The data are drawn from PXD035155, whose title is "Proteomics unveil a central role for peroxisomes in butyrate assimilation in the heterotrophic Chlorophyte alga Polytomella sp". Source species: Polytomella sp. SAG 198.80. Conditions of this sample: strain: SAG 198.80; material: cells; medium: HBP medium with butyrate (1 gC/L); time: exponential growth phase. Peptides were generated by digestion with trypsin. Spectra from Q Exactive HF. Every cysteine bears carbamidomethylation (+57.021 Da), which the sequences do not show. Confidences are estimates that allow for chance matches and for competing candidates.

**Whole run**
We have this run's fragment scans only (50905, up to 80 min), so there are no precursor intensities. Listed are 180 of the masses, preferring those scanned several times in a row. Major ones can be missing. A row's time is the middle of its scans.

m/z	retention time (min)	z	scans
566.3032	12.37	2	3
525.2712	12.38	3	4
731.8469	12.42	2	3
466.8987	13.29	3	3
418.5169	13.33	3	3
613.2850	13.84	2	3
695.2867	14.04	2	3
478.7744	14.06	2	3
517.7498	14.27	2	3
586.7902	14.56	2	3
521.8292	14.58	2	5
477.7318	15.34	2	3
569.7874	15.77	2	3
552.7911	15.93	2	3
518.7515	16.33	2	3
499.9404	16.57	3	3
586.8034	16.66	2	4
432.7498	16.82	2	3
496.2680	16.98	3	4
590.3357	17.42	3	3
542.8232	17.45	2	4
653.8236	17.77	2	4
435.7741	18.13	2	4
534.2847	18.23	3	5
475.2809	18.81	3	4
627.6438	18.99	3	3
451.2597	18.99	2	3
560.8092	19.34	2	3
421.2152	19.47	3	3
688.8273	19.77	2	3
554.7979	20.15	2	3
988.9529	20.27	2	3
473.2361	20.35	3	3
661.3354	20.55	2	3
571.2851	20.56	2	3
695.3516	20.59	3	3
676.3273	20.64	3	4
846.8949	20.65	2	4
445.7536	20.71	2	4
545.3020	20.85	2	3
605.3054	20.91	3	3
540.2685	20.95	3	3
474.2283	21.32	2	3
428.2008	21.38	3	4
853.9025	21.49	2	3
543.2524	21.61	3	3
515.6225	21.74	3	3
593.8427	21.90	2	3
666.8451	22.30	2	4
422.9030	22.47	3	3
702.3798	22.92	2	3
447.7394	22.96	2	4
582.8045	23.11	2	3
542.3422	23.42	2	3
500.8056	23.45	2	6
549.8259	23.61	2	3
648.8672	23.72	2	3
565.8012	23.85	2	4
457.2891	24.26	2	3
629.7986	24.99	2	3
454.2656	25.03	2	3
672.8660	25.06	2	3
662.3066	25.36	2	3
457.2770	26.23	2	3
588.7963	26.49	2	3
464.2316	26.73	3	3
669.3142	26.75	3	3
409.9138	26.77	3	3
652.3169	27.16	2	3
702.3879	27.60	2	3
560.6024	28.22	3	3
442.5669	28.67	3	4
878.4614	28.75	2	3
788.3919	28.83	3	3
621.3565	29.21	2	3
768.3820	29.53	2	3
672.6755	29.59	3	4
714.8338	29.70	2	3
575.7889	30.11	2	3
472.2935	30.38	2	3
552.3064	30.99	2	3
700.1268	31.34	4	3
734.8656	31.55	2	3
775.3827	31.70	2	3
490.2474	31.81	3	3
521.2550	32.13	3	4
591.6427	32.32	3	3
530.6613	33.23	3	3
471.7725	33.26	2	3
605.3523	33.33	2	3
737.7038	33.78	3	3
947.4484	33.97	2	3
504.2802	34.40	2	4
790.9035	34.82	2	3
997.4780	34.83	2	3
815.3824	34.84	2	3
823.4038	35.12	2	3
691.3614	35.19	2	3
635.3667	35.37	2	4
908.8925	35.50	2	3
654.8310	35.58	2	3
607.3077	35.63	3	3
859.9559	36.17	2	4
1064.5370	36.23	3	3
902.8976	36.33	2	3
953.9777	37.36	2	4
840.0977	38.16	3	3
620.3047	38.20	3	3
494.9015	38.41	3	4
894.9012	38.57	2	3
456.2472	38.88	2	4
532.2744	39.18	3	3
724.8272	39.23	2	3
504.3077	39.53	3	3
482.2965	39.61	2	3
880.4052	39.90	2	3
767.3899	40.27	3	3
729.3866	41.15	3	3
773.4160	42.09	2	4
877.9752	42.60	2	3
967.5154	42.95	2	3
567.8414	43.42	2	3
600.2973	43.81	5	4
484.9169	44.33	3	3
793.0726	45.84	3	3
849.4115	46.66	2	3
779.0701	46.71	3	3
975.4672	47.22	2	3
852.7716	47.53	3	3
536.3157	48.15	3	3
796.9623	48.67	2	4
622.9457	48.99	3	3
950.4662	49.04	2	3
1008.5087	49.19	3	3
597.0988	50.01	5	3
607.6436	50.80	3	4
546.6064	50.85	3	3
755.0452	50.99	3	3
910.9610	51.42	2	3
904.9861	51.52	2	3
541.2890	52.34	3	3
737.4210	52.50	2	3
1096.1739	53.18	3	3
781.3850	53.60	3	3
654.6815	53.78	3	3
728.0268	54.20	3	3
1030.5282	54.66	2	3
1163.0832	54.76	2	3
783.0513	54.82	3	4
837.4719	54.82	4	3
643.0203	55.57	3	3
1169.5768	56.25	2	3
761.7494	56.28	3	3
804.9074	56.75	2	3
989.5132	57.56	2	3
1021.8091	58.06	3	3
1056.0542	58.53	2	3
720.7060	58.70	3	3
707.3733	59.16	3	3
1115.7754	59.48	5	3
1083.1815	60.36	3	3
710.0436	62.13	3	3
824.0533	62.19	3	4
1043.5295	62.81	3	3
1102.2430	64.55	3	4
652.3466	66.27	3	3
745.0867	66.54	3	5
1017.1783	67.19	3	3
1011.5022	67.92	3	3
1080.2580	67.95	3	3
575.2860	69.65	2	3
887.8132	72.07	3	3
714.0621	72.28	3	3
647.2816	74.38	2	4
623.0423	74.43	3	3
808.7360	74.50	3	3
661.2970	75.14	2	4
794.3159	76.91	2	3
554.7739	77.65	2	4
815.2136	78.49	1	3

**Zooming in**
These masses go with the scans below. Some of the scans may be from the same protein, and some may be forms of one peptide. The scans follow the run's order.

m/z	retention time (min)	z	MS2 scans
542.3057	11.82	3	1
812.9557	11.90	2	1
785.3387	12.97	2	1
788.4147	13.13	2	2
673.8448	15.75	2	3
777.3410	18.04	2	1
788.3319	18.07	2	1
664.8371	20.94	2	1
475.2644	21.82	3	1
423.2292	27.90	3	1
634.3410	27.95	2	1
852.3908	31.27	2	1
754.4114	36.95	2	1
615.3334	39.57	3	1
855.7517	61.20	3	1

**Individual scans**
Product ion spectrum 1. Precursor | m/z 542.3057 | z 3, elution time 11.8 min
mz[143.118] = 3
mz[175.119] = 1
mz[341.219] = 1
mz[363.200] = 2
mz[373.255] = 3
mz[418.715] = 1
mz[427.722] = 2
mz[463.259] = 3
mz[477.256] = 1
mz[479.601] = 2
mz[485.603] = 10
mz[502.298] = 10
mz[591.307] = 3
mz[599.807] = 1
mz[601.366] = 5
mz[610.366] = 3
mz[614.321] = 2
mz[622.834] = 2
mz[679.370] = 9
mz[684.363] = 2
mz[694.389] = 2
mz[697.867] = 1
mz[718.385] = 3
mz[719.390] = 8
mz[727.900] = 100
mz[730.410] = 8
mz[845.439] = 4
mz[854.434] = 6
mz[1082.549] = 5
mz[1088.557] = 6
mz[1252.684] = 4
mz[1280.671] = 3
Candidates, best first:
#1 AVPIRKDDEVEVVR - confident
Protein: KOW domain-containing protein (PPAR00522_LOCUS8717, A0A7S0UUH6, Polytomella parva)
Peaks accounted for:
mz[143.118] = 3 a2
mz[175.119] = 1 y1
mz[341.219] = 1 ?
mz[363.200] = 2 ?
mz[373.255] = 3 y3
mz[418.715] = 1 ?
mz[427.722] = 2 ?
mz[463.259] = 3 ?
mz[477.256] = 1 ?
mz[479.601] = 2 ?
mz[485.603] = 10 y12(3+)
mz[502.298] = 10 y4
mz[591.307] = 3 ?
mz[599.807] = 1 ?
mz[601.366] = 5 y5
mz[610.366] = 3 int. PIRKD
mz[614.321] = 2 y10-NH3(2+)
mz[622.834] = 2 y10(2+)
mz[679.370] = 9 y11(2+)
mz[684.363] = 2 ?
mz[694.389] = 2 ?
mz[697.867] = 1 ?
mz[718.385] = 3 ?
mz[719.390] = 8 y12-NH3(2+)
mz[727.900] = 100 y12(2+)
mz[730.410] = 8 y6
mz[845.439] = 4 y7
mz[854.434] = 6 ?
mz[1082.549] = 5 ?
mz[1088.557] = 6 y9
mz[1252.684] = 4 ?
mz[1280.671] = 3 ?

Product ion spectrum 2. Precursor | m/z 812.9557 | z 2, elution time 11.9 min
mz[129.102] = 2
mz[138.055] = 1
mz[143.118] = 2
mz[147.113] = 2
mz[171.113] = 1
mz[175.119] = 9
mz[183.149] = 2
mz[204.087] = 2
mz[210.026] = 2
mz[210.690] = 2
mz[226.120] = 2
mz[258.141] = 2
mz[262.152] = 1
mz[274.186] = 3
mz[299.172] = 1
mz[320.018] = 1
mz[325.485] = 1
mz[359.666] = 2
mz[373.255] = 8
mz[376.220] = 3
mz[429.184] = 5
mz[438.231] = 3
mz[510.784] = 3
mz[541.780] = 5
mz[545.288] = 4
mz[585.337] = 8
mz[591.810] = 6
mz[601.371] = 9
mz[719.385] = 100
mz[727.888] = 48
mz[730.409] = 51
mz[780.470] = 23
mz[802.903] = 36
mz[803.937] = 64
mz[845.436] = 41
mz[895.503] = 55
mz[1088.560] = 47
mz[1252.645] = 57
The same neutral mass as scan 1, at another charge and at about the same time. Recurring here: that scan's y1, y3, y5, y6, y7 and y9.
Candidates, best first:
#1 AVPIRKDDEVEVVR - confident
Protein: KOW domain-containing protein (PPAR00522_LOCUS8717, A0A7S0UUH6, Polytomella parva)
Peaks accounted for:
mz[129.102] = 2 ?
mz[138.055] = 1 ?
mz[143.118] = 2 a2
mz[147.113] = 2 ?
mz[171.113] = 1 b2
mz[175.119] = 9 y1
mz[183.149] = 2 ?
mz[204.087] = 2 ?
mz[210.026] = 2 ?
mz[210.690] = 2 ?
mz[226.120] = 2 ?
mz[258.141] = 2 ?
mz[262.152] = 1 ?
mz[274.186] = 3 y2
mz[299.172] = 1 ?
mz[320.018] = 1 ?
mz[325.485] = 1 ?
mz[359.666] = 2 ?
mz[373.255] = 8 y3
mz[376.220] = 3 ?
mz[429.184] = 5 ?
mz[438.231] = 3 ?
mz[510.784] = 3 ?
mz[541.780] = 5 ?
mz[545.288] = 4 ?
mz[585.337] = 8 ?
mz[591.810] = 6 ?
mz[601.371] = 9 y5
mz[719.385] = 100 y12-NH3(2+)
mz[727.888] = 48 ?
mz[730.409] = 51 y6
mz[780.470] = 23 b7
mz[802.903] = 36 ?
mz[803.937] = 64 p-H2O(2+)
mz[845.436] = 41 y7
mz[895.503] = 55 b8
mz[1088.560] = 47 y9
mz[1252.645] = 57 b11

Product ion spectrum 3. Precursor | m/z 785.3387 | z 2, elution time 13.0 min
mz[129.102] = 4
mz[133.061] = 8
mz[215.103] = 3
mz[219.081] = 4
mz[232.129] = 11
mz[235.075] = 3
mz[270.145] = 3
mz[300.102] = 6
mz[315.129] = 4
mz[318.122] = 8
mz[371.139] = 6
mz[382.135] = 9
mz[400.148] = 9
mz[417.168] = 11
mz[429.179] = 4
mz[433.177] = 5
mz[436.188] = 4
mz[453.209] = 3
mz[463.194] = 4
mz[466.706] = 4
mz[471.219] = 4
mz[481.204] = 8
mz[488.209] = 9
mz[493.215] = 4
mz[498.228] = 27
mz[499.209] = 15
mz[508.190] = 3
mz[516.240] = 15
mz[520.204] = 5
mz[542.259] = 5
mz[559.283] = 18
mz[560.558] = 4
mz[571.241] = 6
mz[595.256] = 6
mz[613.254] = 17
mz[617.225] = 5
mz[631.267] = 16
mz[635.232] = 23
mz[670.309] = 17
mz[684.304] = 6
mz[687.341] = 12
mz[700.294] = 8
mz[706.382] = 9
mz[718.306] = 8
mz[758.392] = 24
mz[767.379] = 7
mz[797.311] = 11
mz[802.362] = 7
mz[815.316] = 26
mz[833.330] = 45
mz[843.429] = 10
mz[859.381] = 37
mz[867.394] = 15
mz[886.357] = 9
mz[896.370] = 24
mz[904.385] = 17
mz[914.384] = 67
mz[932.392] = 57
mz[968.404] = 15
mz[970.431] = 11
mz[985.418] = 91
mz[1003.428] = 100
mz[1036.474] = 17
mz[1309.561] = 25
Candidates, best first:
#1 GTGSNVDSDVAM[+15.9949]STVN - confident
Protein: KOW domain-containing protein (PPAR00522_LOCUS8717, A0A7S0UUH6, Polytomella parva)
Peaks accounted for:
mz[129.102] = 4 ?
mz[133.061] = 8 y1
mz[215.103] = 3 y2-NH3
mz[219.081] = 4 int. AM[+15.9949]
mz[232.129] = 11 y2
mz[235.075] = 3 int. M[+15.9949]S
mz[270.145] = 3 ?
mz[300.102] = 6 ?
mz[315.129] = 4 ?
mz[318.122] = 8 ?
mz[371.139] = 6 ?
mz[382.135] = 9 ?
mz[400.148] = 9 b5-NH3
mz[417.168] = 11 b5
mz[429.179] = 4 ?
mz[433.177] = 5 int. DVAM[+15.9949]
mz[436.188] = 4 ?
mz[453.209] = 3 ?
mz[463.194] = 4 ?
mz[466.706] = 4 ?
mz[471.219] = 4 ?
mz[481.204] = 8 ?
mz[488.209] = 9 ?
mz[493.215] = 4 ?
mz[498.228] = 27 b6-H2O
mz[499.209] = 15 b6-NH3
mz[508.190] = 3 ?
mz[516.240] = 15 b6
mz[520.204] = 5 ?
mz[542.259] = 5 ?
mz[559.283] = 18 ?
mz[560.558] = 4 ?
mz[571.241] = 6 ?
mz[595.256] = 6 ?
mz[613.254] = 17 b7-H2O
mz[617.225] = 5 ?
mz[631.267] = 16 b7
mz[635.232] = 23 ?
mz[670.309] = 17 ?
mz[684.304] = 6 ?
mz[687.341] = 12 ?
mz[700.294] = 8 b8-H2O
mz[706.382] = 9 ?
mz[718.306] = 8 b8
mz[758.392] = 24 ?
mz[767.379] = 7 ?
mz[797.311] = 11 ?
mz[802.362] = 7 ?
mz[815.316] = 26 b9-H2O
mz[833.330] = 45 b9
mz[843.429] = 10 ?
mz[859.381] = 37 ?
mz[867.394] = 15 ?
mz[886.357] = 9 ?
mz[896.370] = 24 ?
mz[904.385] = 17 ?
mz[914.384] = 67 b10-H2O
mz[932.392] = 57 b10
mz[968.404] = 15 ?
mz[970.431] = 11 ?
mz[985.418] = 91 b11-H2O
mz[1003.428] = 100 b11
mz[1036.474] = 17 ?
mz[1309.561] = 25 ?

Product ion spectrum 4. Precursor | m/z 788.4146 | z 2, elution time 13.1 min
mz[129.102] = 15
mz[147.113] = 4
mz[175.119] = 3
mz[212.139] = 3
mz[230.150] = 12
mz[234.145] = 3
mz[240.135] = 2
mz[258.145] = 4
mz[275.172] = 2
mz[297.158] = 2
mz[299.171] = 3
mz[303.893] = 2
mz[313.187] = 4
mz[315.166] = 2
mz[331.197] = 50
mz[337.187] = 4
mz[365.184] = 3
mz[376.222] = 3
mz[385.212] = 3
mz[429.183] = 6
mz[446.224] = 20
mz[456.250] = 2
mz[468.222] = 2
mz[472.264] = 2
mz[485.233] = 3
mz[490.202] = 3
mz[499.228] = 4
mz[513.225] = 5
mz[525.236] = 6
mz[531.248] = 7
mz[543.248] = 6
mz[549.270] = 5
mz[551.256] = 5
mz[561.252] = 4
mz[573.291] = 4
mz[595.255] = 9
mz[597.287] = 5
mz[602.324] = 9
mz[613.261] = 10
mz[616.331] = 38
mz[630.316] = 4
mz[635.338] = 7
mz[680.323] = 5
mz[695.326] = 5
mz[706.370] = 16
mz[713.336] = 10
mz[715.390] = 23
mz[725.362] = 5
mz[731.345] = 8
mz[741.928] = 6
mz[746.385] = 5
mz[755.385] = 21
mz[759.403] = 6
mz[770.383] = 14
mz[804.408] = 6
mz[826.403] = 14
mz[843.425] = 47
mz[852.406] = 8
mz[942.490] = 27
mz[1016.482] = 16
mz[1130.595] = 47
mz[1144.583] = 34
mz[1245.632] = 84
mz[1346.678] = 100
Candidates, best first:
#1 TKTN[+0.9840]GSTVAVGIDPSK - fairly confident
Protein: KOW domain-containing protein (PPAR00522_LOCUS8717, A0A7S0UUH6, Polytomella parva)
Peaks accounted for:
mz[129.102] = 15 y1-H2O
mz[147.113] = 4 y1
mz[175.119] = 3 ?
mz[212.139] = 3 b2-H2O
mz[230.150] = 12 b2
mz[234.145] = 3 y2
mz[240.135] = 2 ?
mz[258.145] = 4 ?
mz[275.172] = 2 ?
mz[297.158] = 2 ?
mz[299.171] = 3 ?
mz[303.893] = 2 ?
mz[313.187] = 4 b3-H2O
mz[315.166] = 2 ?
mz[331.197] = 50 b3
mz[337.187] = 4 ?
mz[365.184] = 3 ?
mz[376.222] = 3 ?
mz[385.212] = 3 y8-NH3(2+)
mz[429.183] = 6 ?
mz[446.224] = 20 b4
mz[456.250] = 2 ?
mz[468.222] = 2 ?
mz[472.264] = 2 ?
mz[485.233] = 3 b5-H2O
mz[490.202] = 3 ?
mz[499.228] = 4 ?
mz[513.225] = 5 ?
mz[525.236] = 6 ?
mz[531.248] = 7 ?
mz[543.248] = 6 ?
mz[549.270] = 5 ?
mz[551.256] = 5 ?
mz[561.252] = 4 ?
mz[573.291] = 4 ?
mz[595.255] = 9 ?
mz[597.287] = 5 ?
mz[602.324] = 9 ?
mz[613.261] = 10 ?
mz[616.331] = 38 y6
mz[630.316] = 4 ?
mz[635.338] = 7 ?
mz[680.323] = 5 ?
mz[695.326] = 5 ?
mz[706.370] = 16 ?
mz[713.336] = 10 ?
mz[715.390] = 23 ?
mz[725.362] = 5 ?
mz[731.345] = 8 ?
mz[741.928] = 6 ?
mz[746.385] = 5 ?
mz[755.385] = 21 ?
mz[759.403] = 6 ?
mz[770.383] = 14 ?
mz[804.408] = 6 ?
mz[826.403] = 14 ?
mz[843.425] = 47 b9-H2O
mz[852.406] = 8 ?
mz[942.490] = 27 b10-H2O
mz[1016.482] = 16 ?
mz[1130.595] = 47 b12
mz[1144.583] = 34 ?
mz[1245.632] = 84 b13
mz[1346.678] = 100 y14

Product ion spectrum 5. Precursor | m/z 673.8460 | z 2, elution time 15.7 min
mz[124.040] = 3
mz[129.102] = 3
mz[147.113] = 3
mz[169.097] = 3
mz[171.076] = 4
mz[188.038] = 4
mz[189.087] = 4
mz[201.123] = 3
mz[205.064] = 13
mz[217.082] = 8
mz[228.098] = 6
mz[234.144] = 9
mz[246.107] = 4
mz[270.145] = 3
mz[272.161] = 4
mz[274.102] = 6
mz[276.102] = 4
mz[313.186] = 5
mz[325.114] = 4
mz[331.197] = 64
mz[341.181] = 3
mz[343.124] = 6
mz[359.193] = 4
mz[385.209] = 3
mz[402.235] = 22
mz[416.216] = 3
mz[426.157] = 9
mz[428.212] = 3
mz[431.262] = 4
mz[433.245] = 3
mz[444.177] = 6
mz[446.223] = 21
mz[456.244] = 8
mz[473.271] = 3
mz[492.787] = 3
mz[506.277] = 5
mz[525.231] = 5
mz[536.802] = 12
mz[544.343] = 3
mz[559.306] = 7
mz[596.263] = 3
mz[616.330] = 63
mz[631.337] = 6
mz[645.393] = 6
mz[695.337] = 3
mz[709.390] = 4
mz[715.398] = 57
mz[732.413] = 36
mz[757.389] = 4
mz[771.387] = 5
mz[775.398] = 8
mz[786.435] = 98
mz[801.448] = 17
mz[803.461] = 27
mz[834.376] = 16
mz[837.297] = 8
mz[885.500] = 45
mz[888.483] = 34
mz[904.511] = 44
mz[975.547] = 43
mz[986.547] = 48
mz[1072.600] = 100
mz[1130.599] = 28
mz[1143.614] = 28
Relative to scan 4, the neutral mass is about 229.14 Da lighter. Recurring here: scan 4's y1, y2 and y6. Shifted by that mass: scan 4's b4 to 217.082 (b2 here).
Candidates, best first:
#1 TN[+0.9840]GSTVAVGIDPSK - confident
Protein: KOW domain-containing protein (PPAR00522_LOCUS8717, A0A7S0UUH6, Polytomella parva)
Peaks accounted for:
mz[124.040] = 3 ?
mz[129.102] = 3 y1-H2O
mz[147.113] = 3 y1
mz[169.097] = 3 ?
mz[171.076] = 4 ?
mz[188.038] = 4 ?
mz[189.087] = 4 a2
mz[201.123] = 3 int. TV
mz[205.064] = 13 ?
mz[217.082] = 8 b2
mz[228.098] = 6 ?
mz[234.144] = 9 y2
mz[246.107] = 4 a3
mz[270.145] = 3 ?
mz[272.161] = 4 int. TVA
mz[274.102] = 6 b3
mz[276.102] = 4 ?
mz[313.186] = 5 y3-H2O
mz[325.114] = 4 ?
mz[331.197] = 64 y3
mz[341.181] = 3 ?
mz[343.124] = 6 b4-H2O
mz[359.193] = 4 int. STVA
mz[385.209] = 3 y8-NH3(2+)
mz[402.235] = 22 ?
mz[416.216] = 3 ?
mz[426.157] = 9 ?
mz[428.212] = 3 y4-H2O
mz[431.262] = 4 ?
mz[433.245] = 3 ?
mz[444.177] = 6 b5-H2O
mz[446.223] = 21 y4
mz[456.244] = 8 ?
mz[473.271] = 3 ?
mz[492.787] = 3 ?
mz[506.277] = 5 ?
mz[525.231] = 5 ?
mz[536.802] = 12 ?
mz[544.343] = 3 ?
mz[559.306] = 7 y5
mz[596.263] = 3 ?
mz[616.330] = 63 y6
mz[631.337] = 6 ?
mz[645.393] = 6 ?
mz[695.337] = 3 ?
mz[709.390] = 4 ?
mz[715.398] = 57 y7
mz[732.413] = 36 ?
mz[757.389] = 4 ?
mz[771.387] = 5 ?
mz[775.398] = 8 ?
mz[786.435] = 98 y8
mz[801.448] = 17 ?
mz[803.461] = 27 ?
mz[834.376] = 16 ?
mz[837.297] = 8 ?
mz[885.500] = 45 y9
mz[888.483] = 34 ?
mz[904.511] = 44 ?
mz[975.547] = 43 ?
mz[986.547] = 48 y10
mz[1072.600] = 100 ?
mz[1130.599] = 28 y12
mz[1143.614] = 28 ?

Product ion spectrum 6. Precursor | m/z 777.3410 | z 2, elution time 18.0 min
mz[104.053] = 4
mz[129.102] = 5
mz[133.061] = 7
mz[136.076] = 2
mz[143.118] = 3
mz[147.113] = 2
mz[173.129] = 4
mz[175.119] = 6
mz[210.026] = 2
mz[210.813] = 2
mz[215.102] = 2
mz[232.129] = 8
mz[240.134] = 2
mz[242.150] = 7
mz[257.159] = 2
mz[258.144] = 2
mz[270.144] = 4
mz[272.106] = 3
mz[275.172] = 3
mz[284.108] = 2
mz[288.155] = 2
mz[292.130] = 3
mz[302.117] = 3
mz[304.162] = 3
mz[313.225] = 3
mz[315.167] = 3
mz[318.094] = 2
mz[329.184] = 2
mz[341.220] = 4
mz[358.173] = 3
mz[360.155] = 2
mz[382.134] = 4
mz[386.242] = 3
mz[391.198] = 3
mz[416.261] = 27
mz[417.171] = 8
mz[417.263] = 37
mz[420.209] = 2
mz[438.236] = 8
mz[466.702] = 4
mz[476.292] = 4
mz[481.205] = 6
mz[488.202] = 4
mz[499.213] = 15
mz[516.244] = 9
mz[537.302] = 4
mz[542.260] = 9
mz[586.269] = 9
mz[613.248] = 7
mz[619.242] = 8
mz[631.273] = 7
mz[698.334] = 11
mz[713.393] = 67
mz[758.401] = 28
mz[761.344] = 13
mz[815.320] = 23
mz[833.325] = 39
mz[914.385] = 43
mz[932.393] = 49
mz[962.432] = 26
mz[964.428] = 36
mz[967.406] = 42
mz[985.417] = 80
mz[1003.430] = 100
Relative to scan 3, this peptide measures about 16.00 Da lighter. The peaks in common include that scan's b5, b6, b7, b9, b10, b11, y1 and y2.
Candidates, best first:
#1 GTGSNVDSDVAMSTVN - confident
Protein: KOW domain-containing protein (PPAR00522_LOCUS8717, A0A7S0UUH6, Polytomella parva)
Peaks accounted for:
mz[104.053] = 4 Imm-M
mz[129.102] = 5 ?
mz[133.061] = 7 y1
mz[136.076] = 2 ?
mz[143.118] = 3 ?
mz[147.113] = 2 ?
mz[173.129] = 4 ?
mz[175.119] = 6 ?
mz[210.026] = 2 ?
mz[210.813] = 2 ?
mz[215.102] = 2 y2-NH3
mz[232.129] = 8 y2
mz[240.134] = 2 ?
mz[242.150] = 7 ?
mz[257.159] = 2 ?
mz[258.144] = 2 ?
mz[270.144] = 4 int. STV-H2O
mz[272.106] = 3 ?
mz[275.172] = 3 ?
mz[284.108] = 2 ?
mz[288.155] = 2 int. STV
mz[292.130] = 3 ?
mz[302.117] = 3 ?
mz[304.162] = 3 ?
mz[313.225] = 3 ?
mz[315.167] = 3 y3-H2O
mz[318.094] = 2 int. DSD
mz[329.184] = 2 ?
mz[341.220] = 4 ?
mz[358.173] = 3 int. GSNV
mz[360.155] = 2 ?
mz[382.134] = 4 ?
mz[386.242] = 3 ?
mz[391.198] = 3 ?
mz[416.261] = 27 ?
mz[417.171] = 8 b5
mz[417.263] = 37 ?
mz[420.209] = 2 y4
mz[438.236] = 8 ?
mz[466.702] = 4 ?
mz[476.292] = 4 ?
mz[481.205] = 6 ?
mz[488.202] = 4 ?
mz[499.213] = 15 b6-NH3
mz[516.244] = 9 b6
mz[537.302] = 4 ?
mz[542.260] = 9 ?
mz[586.269] = 9 ?
mz[613.248] = 7 b7-H2O
mz[619.242] = 8 ?
mz[631.273] = 7 b7
mz[698.334] = 11 ?
mz[713.393] = 67 ?
mz[758.401] = 28 ?
mz[761.344] = 13 ?
mz[815.320] = 23 b9-H2O
mz[833.325] = 39 b9
mz[914.385] = 43 b10-H2O
mz[932.393] = 49 b10
mz[962.432] = 26 ?
mz[964.428] = 36 ?
mz[967.406] = 42 ?
mz[985.417] = 80 b11-H2O
mz[1003.430] = 100 b11

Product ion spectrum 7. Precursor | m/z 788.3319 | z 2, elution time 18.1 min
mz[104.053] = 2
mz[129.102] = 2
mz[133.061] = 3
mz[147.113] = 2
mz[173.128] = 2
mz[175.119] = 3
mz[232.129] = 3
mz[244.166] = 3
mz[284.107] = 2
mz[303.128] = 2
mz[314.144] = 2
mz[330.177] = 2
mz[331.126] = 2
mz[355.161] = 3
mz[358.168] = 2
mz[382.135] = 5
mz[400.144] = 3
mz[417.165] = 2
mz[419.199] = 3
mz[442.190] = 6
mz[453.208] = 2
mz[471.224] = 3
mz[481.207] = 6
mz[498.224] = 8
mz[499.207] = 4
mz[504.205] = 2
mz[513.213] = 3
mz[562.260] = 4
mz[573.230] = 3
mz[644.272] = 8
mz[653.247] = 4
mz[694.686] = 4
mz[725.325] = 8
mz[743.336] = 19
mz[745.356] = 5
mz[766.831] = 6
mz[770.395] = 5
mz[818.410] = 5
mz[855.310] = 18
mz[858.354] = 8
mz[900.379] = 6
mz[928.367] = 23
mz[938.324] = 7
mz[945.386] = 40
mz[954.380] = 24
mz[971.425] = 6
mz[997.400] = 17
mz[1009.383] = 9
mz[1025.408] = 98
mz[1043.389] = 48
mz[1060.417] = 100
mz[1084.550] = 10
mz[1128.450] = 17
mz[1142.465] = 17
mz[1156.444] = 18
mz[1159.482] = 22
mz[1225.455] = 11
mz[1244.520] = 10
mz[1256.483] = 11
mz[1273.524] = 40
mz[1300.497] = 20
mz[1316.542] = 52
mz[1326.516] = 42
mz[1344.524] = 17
Relative to scan 6, this peptide measures about 21.98 Da heavier. Recurring here: scan 6's b5, y1 and y2. Shifted by that mass: scan 6's b9 to 855.310, b10 to 954.380, b11 to 1025.408.
Candidates, best first:
#1 GTGSNVDSDVAMSTVN plus a sodium ion in place of a proton (+21.982 Da), site not determined - fairly confident
Protein: KOW domain-containing protein (PPAR00522_LOCUS8717, A0A7S0UUH6, Polytomella parva)
Peaks accounted for:
mz[104.053] = 2 Imm-M
mz[129.102] = 2 ?
mz[133.061] = 3 y1
mz[147.113] = 2 ?
mz[173.128] = 2 ?
mz[175.119] = 3 ?
mz[232.129] = 3 y2
mz[244.166] = 3 ?
mz[284.107] = 2 ?
mz[303.128] = 2 b4
mz[314.144] = 2 ?
mz[330.177] = 2 ?
mz[331.126] = 2 ?
mz[355.161] = 3 ?
mz[358.168] = 2 int. GSNV
mz[382.135] = 5 ?
mz[400.144] = 3 b5-NH3
mz[417.165] = 2 b5
mz[419.199] = 3 ?
mz[442.190] = 6 ?
mz[453.208] = 2 ?
mz[471.224] = 3 ?
mz[481.207] = 6 ?
mz[498.224] = 8 b6-H2O
mz[499.207] = 4 b6-NH3
mz[504.205] = 2 ?
mz[513.213] = 3 ?
mz[562.260] = 4 ?
mz[573.230] = 3 ?
mz[644.272] = 8 ?
mz[653.247] = 4 ?
mz[694.686] = 4 ?
mz[725.325] = 8 ?
mz[743.336] = 19 ?
mz[745.356] = 5 ?
mz[766.831] = 6 ?
mz[770.395] = 5 ?
mz[818.410] = 5 ?
mz[855.310] = 18 b9
mz[858.354] = 8 y8
mz[900.379] = 6 ?
mz[928.367] = 23 y9-NH3
mz[938.324] = 7 ?
mz[945.386] = 40 y9
mz[954.380] = 24 b10
mz[971.425] = 6 ?
mz[997.400] = 17 ?
mz[1009.383] = 9 ?
mz[1025.408] = 98 b11
mz[1043.389] = 48 y10-NH3
mz[1060.417] = 100 y10
mz[1084.550] = 10 ?
mz[1128.450] = 17 a12
mz[1142.465] = 17 y11-NH3
mz[1156.444] = 18 b12
mz[1159.482] = 22 y11
mz[1225.455] = 11 b13-H2O
mz[1244.520] = 10 ?
mz[1256.483] = 11 y12-NH3
mz[1273.524] = 40 y12
mz[1300.497] = 20 ?
mz[1316.542] = 52 ?
mz[1326.516] = 42 b14-H2O
mz[1344.524] = 17 b14

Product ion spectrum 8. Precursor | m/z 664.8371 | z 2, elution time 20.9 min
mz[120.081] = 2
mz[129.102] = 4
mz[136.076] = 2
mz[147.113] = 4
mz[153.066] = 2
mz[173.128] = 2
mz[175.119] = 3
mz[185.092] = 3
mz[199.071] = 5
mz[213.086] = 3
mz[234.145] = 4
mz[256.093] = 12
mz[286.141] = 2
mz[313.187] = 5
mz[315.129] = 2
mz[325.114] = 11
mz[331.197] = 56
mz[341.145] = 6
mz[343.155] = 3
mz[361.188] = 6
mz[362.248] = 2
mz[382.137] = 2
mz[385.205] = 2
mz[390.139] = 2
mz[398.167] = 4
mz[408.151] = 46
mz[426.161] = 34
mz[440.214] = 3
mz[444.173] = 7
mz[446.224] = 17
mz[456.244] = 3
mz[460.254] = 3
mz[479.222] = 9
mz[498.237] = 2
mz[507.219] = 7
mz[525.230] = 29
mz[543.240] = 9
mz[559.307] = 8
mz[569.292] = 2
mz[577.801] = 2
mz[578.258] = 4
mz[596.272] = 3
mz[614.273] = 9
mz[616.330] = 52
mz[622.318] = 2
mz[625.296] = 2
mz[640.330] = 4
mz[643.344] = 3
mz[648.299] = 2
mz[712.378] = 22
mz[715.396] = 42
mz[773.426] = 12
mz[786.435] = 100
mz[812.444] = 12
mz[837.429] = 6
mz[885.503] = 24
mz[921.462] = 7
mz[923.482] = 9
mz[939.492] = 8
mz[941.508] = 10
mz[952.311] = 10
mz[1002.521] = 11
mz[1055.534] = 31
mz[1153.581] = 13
Relative to scan 5, this peptide measures about 18.02 Da lighter. The peaks in common include that scan's y2, y3, y4, y5, y6, y7, y8 and y9. Moved by the same mass: scan 5's b3 to 256.093.
Candidates, best first:
#1 TN[-17.0265]GSTVAVGIDPSK - leaning
Protein: KOW domain-containing protein (PPAR00522_LOCUS8717, A0A7S0UUH6, Polytomella parva), if the peptide is right
Peaks accounted for:
mz[120.081] = 2 ?
mz[129.102] = 4 y1-H2O
mz[136.076] = 2 ?
mz[147.113] = 4 y1
mz[153.066] = 2 ?
mz[173.128] = 2 ?
mz[175.119] = 3 ?
mz[185.092] = 3 int. PS
mz[199.071] = 5 b2
mz[213.086] = 3 int. DP
mz[234.145] = 4 y2
mz[256.093] = 12 b3
mz[286.141] = 2 int. GID
mz[313.187] = 5 y3-H2O
mz[315.129] = 2 ?
mz[325.114] = 11 b4-H2O
mz[331.197] = 56 y3
mz[341.145] = 6 ?
mz[343.155] = 3 ?
mz[361.188] = 6 ?
mz[362.248] = 2 ?
mz[382.137] = 2 ?
mz[385.205] = 2 y8-NH3(2+)
mz[390.139] = 2 ?
mz[398.167] = 4 ?
mz[408.151] = 46 ?
mz[426.161] = 34 b5-H2O
mz[440.214] = 3 ?
mz[444.173] = 7 b5
mz[446.224] = 17 y4
mz[456.244] = 3 ?
mz[460.254] = 3 ?
mz[479.222] = 9 ?
mz[498.237] = 2 ?
mz[507.219] = 7 ?
mz[525.230] = 29 b6-H2O
mz[543.240] = 9 b6
mz[559.307] = 8 y5
mz[569.292] = 2 ?
mz[577.801] = 2 ?
mz[578.258] = 4 ?
mz[596.272] = 3 b7-H2O
mz[614.273] = 9 b7
mz[616.330] = 52 y6
mz[622.318] = 2 ?
mz[625.296] = 2 ?
mz[640.330] = 4 ?
mz[643.344] = 3 ?
mz[648.299] = 2 ?
mz[712.378] = 22 ?
mz[715.396] = 42 y7
mz[773.426] = 12 ?
mz[786.435] = 100 y8
mz[812.444] = 12 ?
mz[837.429] = 6 ?
mz[885.503] = 24 y9
mz[921.462] = 7 ?
mz[923.482] = 9 ?
mz[939.492] = 8 ?
mz[941.508] = 10 ?
mz[952.311] = 10 ?
mz[1002.521] = 11 ?
mz[1055.534] = 31 ?
mz[1153.581] = 13 ?

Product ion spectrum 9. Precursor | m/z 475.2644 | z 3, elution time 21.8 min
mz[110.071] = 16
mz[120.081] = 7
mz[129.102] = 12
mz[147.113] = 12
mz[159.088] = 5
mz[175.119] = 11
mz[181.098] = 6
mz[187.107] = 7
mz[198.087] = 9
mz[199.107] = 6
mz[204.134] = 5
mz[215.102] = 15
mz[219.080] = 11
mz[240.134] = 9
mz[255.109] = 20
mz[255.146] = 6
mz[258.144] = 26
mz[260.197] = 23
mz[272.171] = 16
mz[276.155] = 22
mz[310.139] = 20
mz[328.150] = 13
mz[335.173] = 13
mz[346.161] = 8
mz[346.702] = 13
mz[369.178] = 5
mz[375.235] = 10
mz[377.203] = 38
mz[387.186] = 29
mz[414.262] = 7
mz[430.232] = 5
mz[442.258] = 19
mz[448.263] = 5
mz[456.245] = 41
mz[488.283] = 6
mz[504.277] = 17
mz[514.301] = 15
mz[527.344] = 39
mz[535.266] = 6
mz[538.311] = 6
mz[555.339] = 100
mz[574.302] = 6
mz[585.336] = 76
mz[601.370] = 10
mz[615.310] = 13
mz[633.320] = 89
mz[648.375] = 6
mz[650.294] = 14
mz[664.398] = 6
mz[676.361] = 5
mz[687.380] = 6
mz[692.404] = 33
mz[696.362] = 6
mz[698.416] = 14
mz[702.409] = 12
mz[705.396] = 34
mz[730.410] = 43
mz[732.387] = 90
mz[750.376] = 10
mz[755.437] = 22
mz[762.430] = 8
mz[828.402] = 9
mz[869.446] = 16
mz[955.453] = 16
Candidates, best first:
#1 RWVIHVEEISR - confident
Protein: KOW domain-containing protein (PPAR00522_LOCUS8717, A0A7S0UUH6, Polytomella parva)
Peaks accounted for:
mz[110.071] = 16 Imm-H
mz[120.081] = 7 ?
mz[129.102] = 12 ?
mz[147.113] = 12 ?
mz[159.088] = 5 ?
mz[175.119] = 11 y1
mz[181.098] = 6 ?
mz[187.107] = 7 ?
mz[198.087] = 9 ?
mz[199.107] = 6 ?
mz[204.134] = 5 ?
mz[215.102] = 15 ?
mz[219.080] = 11 ?
mz[240.134] = 9 ?
mz[255.109] = 20 ?
mz[255.146] = 6 ?
mz[258.144] = 26 ?
mz[260.197] = 23 ?
mz[272.171] = 16 ?
mz[276.155] = 22 ?
mz[310.139] = 20 ?
mz[328.150] = 13 ?
mz[335.173] = 13 ?
mz[346.161] = 8 ?
mz[346.702] = 13 b5(2+)
mz[369.178] = 5 ?
mz[375.235] = 10 y3
mz[377.203] = 38 ?
mz[387.186] = 29 ?
mz[414.262] = 7 a3
mz[430.232] = 5 ?
mz[442.258] = 19 b3
mz[448.263] = 5 ?
mz[456.245] = 41 ?
mz[488.283] = 6 ?
mz[504.277] = 17 y4
mz[514.301] = 15 ?
mz[527.344] = 39 a4
mz[535.266] = 6 ?
mz[538.311] = 6 b4-NH3
mz[555.339] = 100 b4
mz[574.302] = 6 ?
mz[585.336] = 76 ?
mz[601.370] = 10 ?
mz[615.310] = 13 y5-H2O
mz[633.320] = 89 y5
mz[648.375] = 6 ?
mz[650.294] = 14 ?
mz[664.398] = 6 ?
mz[676.361] = 5 ?
mz[687.380] = 6 ?
mz[692.404] = 33 b5
mz[696.362] = 6 ?
mz[698.416] = 14 ?
mz[702.409] = 12 ?
mz[705.396] = 34 ?
mz[730.410] = 43 ?
mz[732.387] = 90 y6
mz[750.376] = 10 ?
mz[755.437] = 22 ?
mz[762.430] = 8 ?
mz[828.402] = 9 ?
mz[869.446] = 16 y7
mz[955.453] = 16 ?

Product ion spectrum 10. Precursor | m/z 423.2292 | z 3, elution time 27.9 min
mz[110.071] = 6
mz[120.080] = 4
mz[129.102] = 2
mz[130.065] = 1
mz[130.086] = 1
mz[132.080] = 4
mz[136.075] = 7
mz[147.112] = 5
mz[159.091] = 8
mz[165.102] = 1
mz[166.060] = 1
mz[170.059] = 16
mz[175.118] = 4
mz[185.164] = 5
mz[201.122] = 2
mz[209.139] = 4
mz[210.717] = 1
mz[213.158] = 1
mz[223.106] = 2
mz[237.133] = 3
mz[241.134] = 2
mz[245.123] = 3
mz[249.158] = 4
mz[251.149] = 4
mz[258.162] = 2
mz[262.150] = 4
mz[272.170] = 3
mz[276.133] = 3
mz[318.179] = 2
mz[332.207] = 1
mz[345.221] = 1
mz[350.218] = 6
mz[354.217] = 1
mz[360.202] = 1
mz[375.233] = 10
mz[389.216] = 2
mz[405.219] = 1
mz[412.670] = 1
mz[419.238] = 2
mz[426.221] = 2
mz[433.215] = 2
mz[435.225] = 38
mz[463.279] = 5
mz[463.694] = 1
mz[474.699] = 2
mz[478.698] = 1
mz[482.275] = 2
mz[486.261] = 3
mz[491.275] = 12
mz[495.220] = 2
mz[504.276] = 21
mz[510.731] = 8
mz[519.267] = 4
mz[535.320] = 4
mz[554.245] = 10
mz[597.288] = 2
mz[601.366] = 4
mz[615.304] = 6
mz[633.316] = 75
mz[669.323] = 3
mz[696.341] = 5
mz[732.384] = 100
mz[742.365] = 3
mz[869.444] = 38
Relative to scan 9, the neutral mass is about 156.11 Da lighter. Shared peaks include scan 9's y1, y3, y4, y5, y6 and y7.
Candidates, best first:
#1 WVIHVEEISR - confident
Protein: KOW domain-containing protein (PPAR00522_LOCUS8717, A0A7S0UUH6, Polytomella parva)
Peaks accounted for:
mz[110.071] = 6 Imm-H
mz[120.080] = 4 ?
mz[129.102] = 2 ?
mz[130.065] = 1 ?
mz[130.086] = 1 ?
mz[132.080] = 4 ?
mz[136.075] = 7 ?
mz[147.112] = 5 ?
mz[159.091] = 8 Imm-W
mz[165.102] = 1 ?
mz[166.060] = 1 ?
mz[170.059] = 16 ?
mz[175.118] = 4 y1
mz[185.164] = 5 int. VI-CO
mz[201.122] = 2 int. IS
mz[209.139] = 4 int. HV-CO
mz[210.717] = 1 ?
mz[213.158] = 1 int. VI
mz[223.106] = 2 ?
mz[237.133] = 3 int. HV
mz[241.134] = 2 ?
mz[245.123] = 3 y2-NH3
mz[249.158] = 4 ?
mz[251.149] = 4 int. IH
mz[258.162] = 2 a2
mz[262.150] = 4 y2
mz[272.170] = 3 ?
mz[276.133] = 3 ?
mz[318.179] = 2 ?
mz[332.207] = 1 ?
mz[345.221] = 1 ?
mz[350.218] = 6 int. VIH
mz[354.217] = 1 ?
mz[360.202] = 1 ?
mz[375.233] = 10 y3
mz[389.216] = 2 ?
mz[405.219] = 1 ?
mz[412.670] = 1 ?
mz[419.238] = 2 ?
mz[426.221] = 2 y7-H2O(2+)
mz[433.215] = 2 ?
mz[435.225] = 38 y7(2+)
mz[463.279] = 5 ?
mz[463.694] = 1 ?
mz[474.699] = 2 ?
mz[478.698] = 1 ?
mz[482.275] = 2 ?
mz[486.261] = 3 y4-H2O
mz[491.275] = 12 ?
mz[495.220] = 2 int. HVEE
mz[504.276] = 21 y4
mz[510.731] = 8 ?
mz[519.267] = 4 ?
mz[535.320] = 4 ?
mz[554.245] = 10 ?
mz[597.288] = 2 ?
mz[601.366] = 4 ?
mz[615.304] = 6 y5-H2O
mz[633.316] = 75 y5
mz[669.323] = 3 ?
mz[696.341] = 5 ?
mz[732.384] = 100 y6
mz[742.365] = 3 ?
mz[869.444] = 38 y7

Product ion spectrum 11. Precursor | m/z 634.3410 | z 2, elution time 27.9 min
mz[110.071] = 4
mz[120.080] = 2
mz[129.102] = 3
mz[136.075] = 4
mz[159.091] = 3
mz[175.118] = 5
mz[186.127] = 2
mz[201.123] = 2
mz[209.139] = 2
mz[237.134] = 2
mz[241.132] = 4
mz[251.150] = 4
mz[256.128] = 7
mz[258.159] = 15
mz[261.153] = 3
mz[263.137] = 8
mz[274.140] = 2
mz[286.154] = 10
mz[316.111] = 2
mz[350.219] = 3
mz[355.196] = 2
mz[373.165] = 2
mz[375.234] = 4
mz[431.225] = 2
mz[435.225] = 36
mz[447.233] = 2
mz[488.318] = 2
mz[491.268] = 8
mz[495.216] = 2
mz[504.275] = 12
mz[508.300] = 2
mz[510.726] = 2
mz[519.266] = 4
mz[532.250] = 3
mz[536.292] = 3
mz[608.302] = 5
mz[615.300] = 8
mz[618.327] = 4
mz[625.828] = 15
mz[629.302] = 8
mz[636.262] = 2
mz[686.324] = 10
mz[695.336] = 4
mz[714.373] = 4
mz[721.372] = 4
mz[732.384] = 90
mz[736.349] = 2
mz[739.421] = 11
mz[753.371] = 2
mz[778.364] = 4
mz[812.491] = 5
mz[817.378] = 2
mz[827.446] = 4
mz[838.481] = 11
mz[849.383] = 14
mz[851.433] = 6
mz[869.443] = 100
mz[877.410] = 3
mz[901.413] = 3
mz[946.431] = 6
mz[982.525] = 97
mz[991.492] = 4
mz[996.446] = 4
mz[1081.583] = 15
Same neutral mass as scan 10, in a different charge state and at about the same time. Recurring here: scan 10's y1, y3, y4, y6, y7 and y7(2+).
Candidates, best first:
#1 WVIHVEEISR - confident
Protein: KOW domain-containing protein (PPAR00522_LOCUS8717, A0A7S0UUH6, Polytomella parva)
Peaks accounted for:
mz[110.071] = 4 Imm-H
mz[120.080] = 2 ?
mz[129.102] = 3 ?
mz[136.075] = 4 ?
mz[159.091] = 3 Imm-W
mz[175.118] = 5 y1
mz[186.127] = 2 ?
mz[201.123] = 2 int. IS
mz[209.139] = 2 int. HV-CO
mz[237.134] = 2 int. HV
mz[241.132] = 4 ?
mz[251.150] = 4 int. IH
mz[256.128] = 7 ?
mz[258.159] = 15 a2
mz[261.153] = 3 ?
mz[263.137] = 8 ?
mz[274.140] = 2 ?
mz[286.154] = 10 b2
mz[316.111] = 2 ?
mz[350.219] = 3 int. VIH
mz[355.196] = 2 ?
mz[373.165] = 2 ?
mz[375.234] = 4 y3
mz[431.225] = 2 ?
mz[435.225] = 36 y7(2+)
mz[447.233] = 2 ?
mz[488.318] = 2 ?
mz[491.268] = 8 ?
mz[495.216] = 2 int. HVEE
mz[504.275] = 12 y4
mz[508.300] = 2 a4
mz[510.726] = 2 ?
mz[519.266] = 4 ?
mz[532.250] = 3 ?
mz[536.292] = 3 b4
mz[608.302] = 5 ?
mz[615.300] = 8 ?
mz[618.327] = 4 ?
mz[625.828] = 15 p-NH3(2+)
mz[629.302] = 8 ?
mz[636.262] = 2 ?
mz[686.324] = 10 ?
mz[695.336] = 4 ?
mz[714.373] = 4 y6-H2O
mz[721.372] = 4 ?
mz[732.384] = 90 y6
mz[736.349] = 2 ?
mz[739.421] = 11 ?
mz[753.371] = 2 ?
mz[778.364] = 4 ?
mz[812.491] = 5 ?
mz[817.378] = 2 ?
mz[827.446] = 4 ?
mz[838.481] = 11 ?
mz[849.383] = 14 ?
mz[851.433] = 6 y7-H2O
mz[869.443] = 100 y7
mz[877.410] = 3 ?
mz[901.413] = 3 ?
mz[946.431] = 6 ?
mz[982.525] = 97 y8
mz[991.492] = 4 ?
mz[996.446] = 4 ?
mz[1081.583] = 15 ?

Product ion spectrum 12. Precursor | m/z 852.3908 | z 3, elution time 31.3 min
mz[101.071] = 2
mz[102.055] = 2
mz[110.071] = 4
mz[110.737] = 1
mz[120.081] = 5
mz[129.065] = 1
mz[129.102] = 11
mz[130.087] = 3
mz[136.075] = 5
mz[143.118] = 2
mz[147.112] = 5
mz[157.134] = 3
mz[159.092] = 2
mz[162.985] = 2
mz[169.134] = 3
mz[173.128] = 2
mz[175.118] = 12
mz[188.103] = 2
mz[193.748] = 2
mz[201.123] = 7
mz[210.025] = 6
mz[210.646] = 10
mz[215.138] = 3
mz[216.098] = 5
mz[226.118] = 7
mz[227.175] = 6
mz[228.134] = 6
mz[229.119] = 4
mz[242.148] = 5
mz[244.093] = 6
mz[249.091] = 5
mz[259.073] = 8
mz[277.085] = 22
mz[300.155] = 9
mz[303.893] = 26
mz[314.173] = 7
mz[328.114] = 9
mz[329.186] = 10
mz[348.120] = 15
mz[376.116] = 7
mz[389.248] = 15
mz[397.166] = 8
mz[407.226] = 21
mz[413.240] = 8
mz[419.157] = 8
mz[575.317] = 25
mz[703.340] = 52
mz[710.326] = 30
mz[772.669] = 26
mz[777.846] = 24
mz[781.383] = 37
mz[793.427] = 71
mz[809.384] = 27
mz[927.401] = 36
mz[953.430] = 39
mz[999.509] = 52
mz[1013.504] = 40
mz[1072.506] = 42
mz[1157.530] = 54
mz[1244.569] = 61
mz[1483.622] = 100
Candidates, best first: no peptide assigned

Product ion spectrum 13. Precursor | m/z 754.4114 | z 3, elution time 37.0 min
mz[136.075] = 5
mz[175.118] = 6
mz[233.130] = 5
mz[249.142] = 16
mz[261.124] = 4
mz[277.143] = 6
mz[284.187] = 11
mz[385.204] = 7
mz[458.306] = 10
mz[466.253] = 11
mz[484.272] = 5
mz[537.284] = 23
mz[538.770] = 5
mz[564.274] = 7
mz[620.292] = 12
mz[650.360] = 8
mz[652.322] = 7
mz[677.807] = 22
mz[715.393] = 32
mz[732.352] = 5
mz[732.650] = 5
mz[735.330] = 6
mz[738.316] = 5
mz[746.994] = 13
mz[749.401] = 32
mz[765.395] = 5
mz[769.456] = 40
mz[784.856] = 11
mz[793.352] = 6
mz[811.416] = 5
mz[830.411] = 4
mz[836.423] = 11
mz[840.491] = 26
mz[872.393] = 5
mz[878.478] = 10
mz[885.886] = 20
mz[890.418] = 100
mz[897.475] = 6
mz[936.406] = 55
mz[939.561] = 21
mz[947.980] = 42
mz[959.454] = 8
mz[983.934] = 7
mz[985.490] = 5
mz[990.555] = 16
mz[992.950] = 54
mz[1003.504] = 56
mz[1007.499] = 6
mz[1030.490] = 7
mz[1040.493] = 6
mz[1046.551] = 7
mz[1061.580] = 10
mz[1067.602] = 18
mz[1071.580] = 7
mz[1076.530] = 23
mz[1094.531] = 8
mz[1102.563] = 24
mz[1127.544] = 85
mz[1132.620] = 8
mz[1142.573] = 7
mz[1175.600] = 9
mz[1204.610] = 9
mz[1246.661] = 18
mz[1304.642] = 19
Candidates, best first:
#1 LASHQLVEESVQVAPVDGILR picked at isotope +1 - confident
Protein: Exoribonuclease Xrn1 D2/D3 domain-containing protein (PPAR00522_LOCUS7826, A0A7S0UTZ0, Polytomella parva)
Peaks accounted for:
mz[136.075] = 5 ?
mz[175.118] = 6 y1
mz[233.130] = 5 ?
mz[249.142] = 16 ?
mz[261.124] = 4 ?
mz[277.143] = 6 ?
mz[284.187] = 11 ?
mz[385.204] = 7 int. VDGI
mz[458.306] = 10 y4
mz[466.253] = 11 ?
mz[484.272] = 5 ?
mz[537.284] = 23 b5
mz[538.770] = 5 b10-H2O(2+)
mz[564.274] = 7 ?
mz[620.292] = 12 ?
mz[650.360] = 8 b6
mz[652.322] = 7 ?
mz[677.807] = 22 ?
mz[715.393] = 32 ?
mz[732.352] = 5 ?
mz[732.650] = 5 ?
mz[735.330] = 6 ?
mz[738.316] = 5 ?
mz[746.994] = 13 ?
mz[749.401] = 32 ?
mz[765.395] = 5 ?
mz[769.456] = 40 y7
mz[784.856] = 11 ?
mz[793.352] = 6 ?
mz[811.416] = 5 ?
mz[830.411] = 4 ?
mz[836.423] = 11 ?
mz[840.491] = 26 y8
mz[872.393] = 5 ?
mz[878.478] = 10 b8
mz[885.886] = 20 ?
mz[890.418] = 100 ?
mz[897.475] = 6 ?
mz[936.406] = 55 ?
mz[939.561] = 21 y9
mz[947.980] = 42 ?
mz[959.454] = 8 ?
mz[983.934] = 7 ?
mz[985.490] = 5 ?
mz[990.555] = 16 ?
mz[992.950] = 54 ?
mz[1003.504] = 56 ?
mz[1007.499] = 6 b9
mz[1030.490] = 7 ?
mz[1040.493] = 6 ?
mz[1046.551] = 7 ?
mz[1061.580] = 10 ?
mz[1067.602] = 18 y10
mz[1071.580] = 7 ?
mz[1076.530] = 23 b10-H2O
mz[1094.531] = 8 b10
mz[1102.563] = 24 ?
mz[1127.544] = 85 ?
mz[1132.620] = 8 ?
mz[1142.573] = 7 ?
mz[1175.600] = 9 b11-H2O
mz[1204.610] = 9 ?
mz[1246.661] = 18 ?
mz[1304.642] = 19 b12-NH3

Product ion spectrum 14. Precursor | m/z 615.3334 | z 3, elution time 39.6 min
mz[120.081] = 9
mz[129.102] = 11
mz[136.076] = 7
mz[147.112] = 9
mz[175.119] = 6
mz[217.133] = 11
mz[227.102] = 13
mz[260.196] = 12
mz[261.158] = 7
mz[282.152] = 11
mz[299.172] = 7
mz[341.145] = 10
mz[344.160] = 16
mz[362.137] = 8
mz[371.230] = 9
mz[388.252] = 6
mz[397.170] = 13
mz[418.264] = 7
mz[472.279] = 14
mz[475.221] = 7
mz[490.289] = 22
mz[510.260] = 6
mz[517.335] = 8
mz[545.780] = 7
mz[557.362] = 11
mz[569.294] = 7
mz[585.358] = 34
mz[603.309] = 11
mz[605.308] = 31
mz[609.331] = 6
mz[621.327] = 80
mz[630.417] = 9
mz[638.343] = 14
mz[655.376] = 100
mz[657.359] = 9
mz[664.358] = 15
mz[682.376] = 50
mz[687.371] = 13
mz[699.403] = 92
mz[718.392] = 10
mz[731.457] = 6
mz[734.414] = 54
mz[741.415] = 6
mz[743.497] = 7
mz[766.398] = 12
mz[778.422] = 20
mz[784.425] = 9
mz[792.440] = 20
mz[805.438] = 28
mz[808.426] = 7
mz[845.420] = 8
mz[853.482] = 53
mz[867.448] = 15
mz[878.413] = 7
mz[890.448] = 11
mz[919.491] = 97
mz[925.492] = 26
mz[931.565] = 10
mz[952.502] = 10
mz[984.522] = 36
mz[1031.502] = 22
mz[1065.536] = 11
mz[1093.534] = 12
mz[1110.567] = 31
Candidates, best first:
#1 KTLEINPENAIMTELK - leaning
Peaks accounted for:
mz[120.081] = 9 ?
mz[129.102] = 11 y1-H2O
mz[136.076] = 7 ?
mz[147.112] = 9 y1
mz[175.119] = 6 ?
mz[217.133] = 11 ?
mz[227.102] = 13 int. PE
mz[260.196] = 12 y2
mz[261.158] = 7 ?
mz[282.152] = 11 ?
mz[299.172] = 7 int. NAI
mz[341.145] = 10 int. NPE
mz[344.160] = 16 ?
mz[362.137] = 8 int. MTE
mz[371.230] = 9 y3-H2O
mz[388.252] = 6 ?
mz[397.170] = 13 ?
mz[418.264] = 7 ?
mz[472.279] = 14 b4
mz[475.221] = 7 int. IMTE
mz[490.289] = 22 y4
mz[510.260] = 6 ?
mz[517.335] = 8 ?
mz[545.780] = 7 ?
mz[557.362] = 11 a5
mz[569.294] = 7 ?
mz[585.358] = 34 b5
mz[603.309] = 11 y5-H2O
mz[605.308] = 31 ?
mz[609.331] = 6 p-H2O(3+)
mz[621.327] = 80 y5
mz[630.417] = 9 ?
mz[638.343] = 14 ?
mz[655.376] = 100 ?
mz[657.359] = 9 ?
mz[664.358] = 15 ?
mz[682.376] = 50 b6-NH3
mz[687.371] = 13 ?
mz[699.403] = 92 b6
mz[718.392] = 10 ?
mz[731.457] = 6 ?
mz[734.414] = 54 y6
mz[741.415] = 6 ?
mz[743.497] = 7 ?
mz[766.398] = 12 ?
mz[778.422] = 20 ?
mz[784.425] = 9 ?
mz[792.440] = 20 ?
mz[805.438] = 28 y7
mz[808.426] = 7 ?
mz[845.420] = 8 ?
mz[853.482] = 53 ?
mz[867.448] = 15 ?
mz[878.413] = 7 ?
mz[890.448] = 11 ?
mz[919.491] = 97 y8
mz[925.492] = 26 b8
mz[931.565] = 10 ?
mz[952.502] = 10 ?
mz[984.522] = 36 ?
mz[1031.502] = 22 y9-NH3
mz[1065.536] = 11 ?
mz[1093.534] = 12 b10-NH3
mz[1110.567] = 31 b10

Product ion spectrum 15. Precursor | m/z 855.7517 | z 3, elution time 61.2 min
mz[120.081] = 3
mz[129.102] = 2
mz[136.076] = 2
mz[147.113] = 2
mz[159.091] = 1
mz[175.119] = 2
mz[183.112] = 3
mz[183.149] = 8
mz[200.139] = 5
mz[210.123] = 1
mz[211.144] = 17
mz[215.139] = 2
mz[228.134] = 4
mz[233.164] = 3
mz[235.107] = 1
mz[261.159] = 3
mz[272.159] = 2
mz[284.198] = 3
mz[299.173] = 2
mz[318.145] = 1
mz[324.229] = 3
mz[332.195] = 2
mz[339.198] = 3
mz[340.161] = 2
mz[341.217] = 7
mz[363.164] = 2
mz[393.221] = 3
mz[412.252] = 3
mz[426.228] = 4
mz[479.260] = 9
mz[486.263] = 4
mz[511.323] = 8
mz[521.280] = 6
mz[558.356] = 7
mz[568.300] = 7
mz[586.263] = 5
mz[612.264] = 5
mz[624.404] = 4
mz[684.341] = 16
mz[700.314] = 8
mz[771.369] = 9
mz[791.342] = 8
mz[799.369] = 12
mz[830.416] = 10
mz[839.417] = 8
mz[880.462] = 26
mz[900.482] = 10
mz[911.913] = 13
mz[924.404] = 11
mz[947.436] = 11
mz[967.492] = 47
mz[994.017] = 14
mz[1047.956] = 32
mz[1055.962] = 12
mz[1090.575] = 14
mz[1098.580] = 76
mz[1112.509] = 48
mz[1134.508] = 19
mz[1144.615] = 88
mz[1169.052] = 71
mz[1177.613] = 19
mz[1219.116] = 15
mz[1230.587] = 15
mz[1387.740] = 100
Candidates, best first: no reliable match

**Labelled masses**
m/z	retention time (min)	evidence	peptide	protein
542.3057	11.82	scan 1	AVPIRKDDEVEVVR	KOW domain-containing protein (A0A7S0UUH6)
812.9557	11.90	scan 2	AVPIRKDDEVEVVR	KOW domain-containing protein (A0A7S0UUH6)
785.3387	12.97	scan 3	GTGSNVDSDVAM[+15.9949]STVN	KOW domain-containing protein (A0A7S0UUH6)
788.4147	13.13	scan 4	TKTN[+0.9840]GSTVAVGIDPSK	KOW domain-containing protein (A0A7S0UUH6)
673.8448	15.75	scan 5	TN[+0.9840]GSTVAVGIDPSK	KOW domain-containing protein (A0A7S0UUH6)
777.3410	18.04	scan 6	GTGSNVDSDVAMSTVN	KOW domain-containing protein (A0A7S0UUH6)
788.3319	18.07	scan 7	GTGSNVDSDVAMSTVN, carrying a sodium ion in place of a proton (+21.982 Da) at an undetermined site	KOW domain-containing protein (A0A7S0UUH6)
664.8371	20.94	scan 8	TN[-17.0265]GSTVAVGIDPSK (uncertain)	KOW domain-containing protein (A0A7S0UUH6), if the peptide is right
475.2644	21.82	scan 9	RWVIHVEEISR	KOW domain-containing protein (A0A7S0UUH6)
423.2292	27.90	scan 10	WVIHVEEISR	KOW domain-containing protein (A0A7S0UUH6)
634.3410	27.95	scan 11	WVIHVEEISR	KOW domain-containing protein (A0A7S0UUH6)
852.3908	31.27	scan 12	unknown	-
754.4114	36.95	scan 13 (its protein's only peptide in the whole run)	LASHQLVEESVQVAPVDGILR picked at isotope +1	Exoribonuclease Xrn1 D2/D3 domain-containing protein (A0A7S0UTZ0) (rests on one peptide)
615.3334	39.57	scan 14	KTLEINPENAIMTELK (uncertain)	-
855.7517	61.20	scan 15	unknown	-

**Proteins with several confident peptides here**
- Scans 1, 2, 3, 4, 5, 6, 7, 9, 10 and 11: 6 peptides of KOW domain-containing protein (PPAR00522_LOCUS8717, A0A7S0UUH6, Polytomella parva). These scans cover residues 46-59, 76-102 and 130-145 of its 145 residues. Scan 8 may belong here too.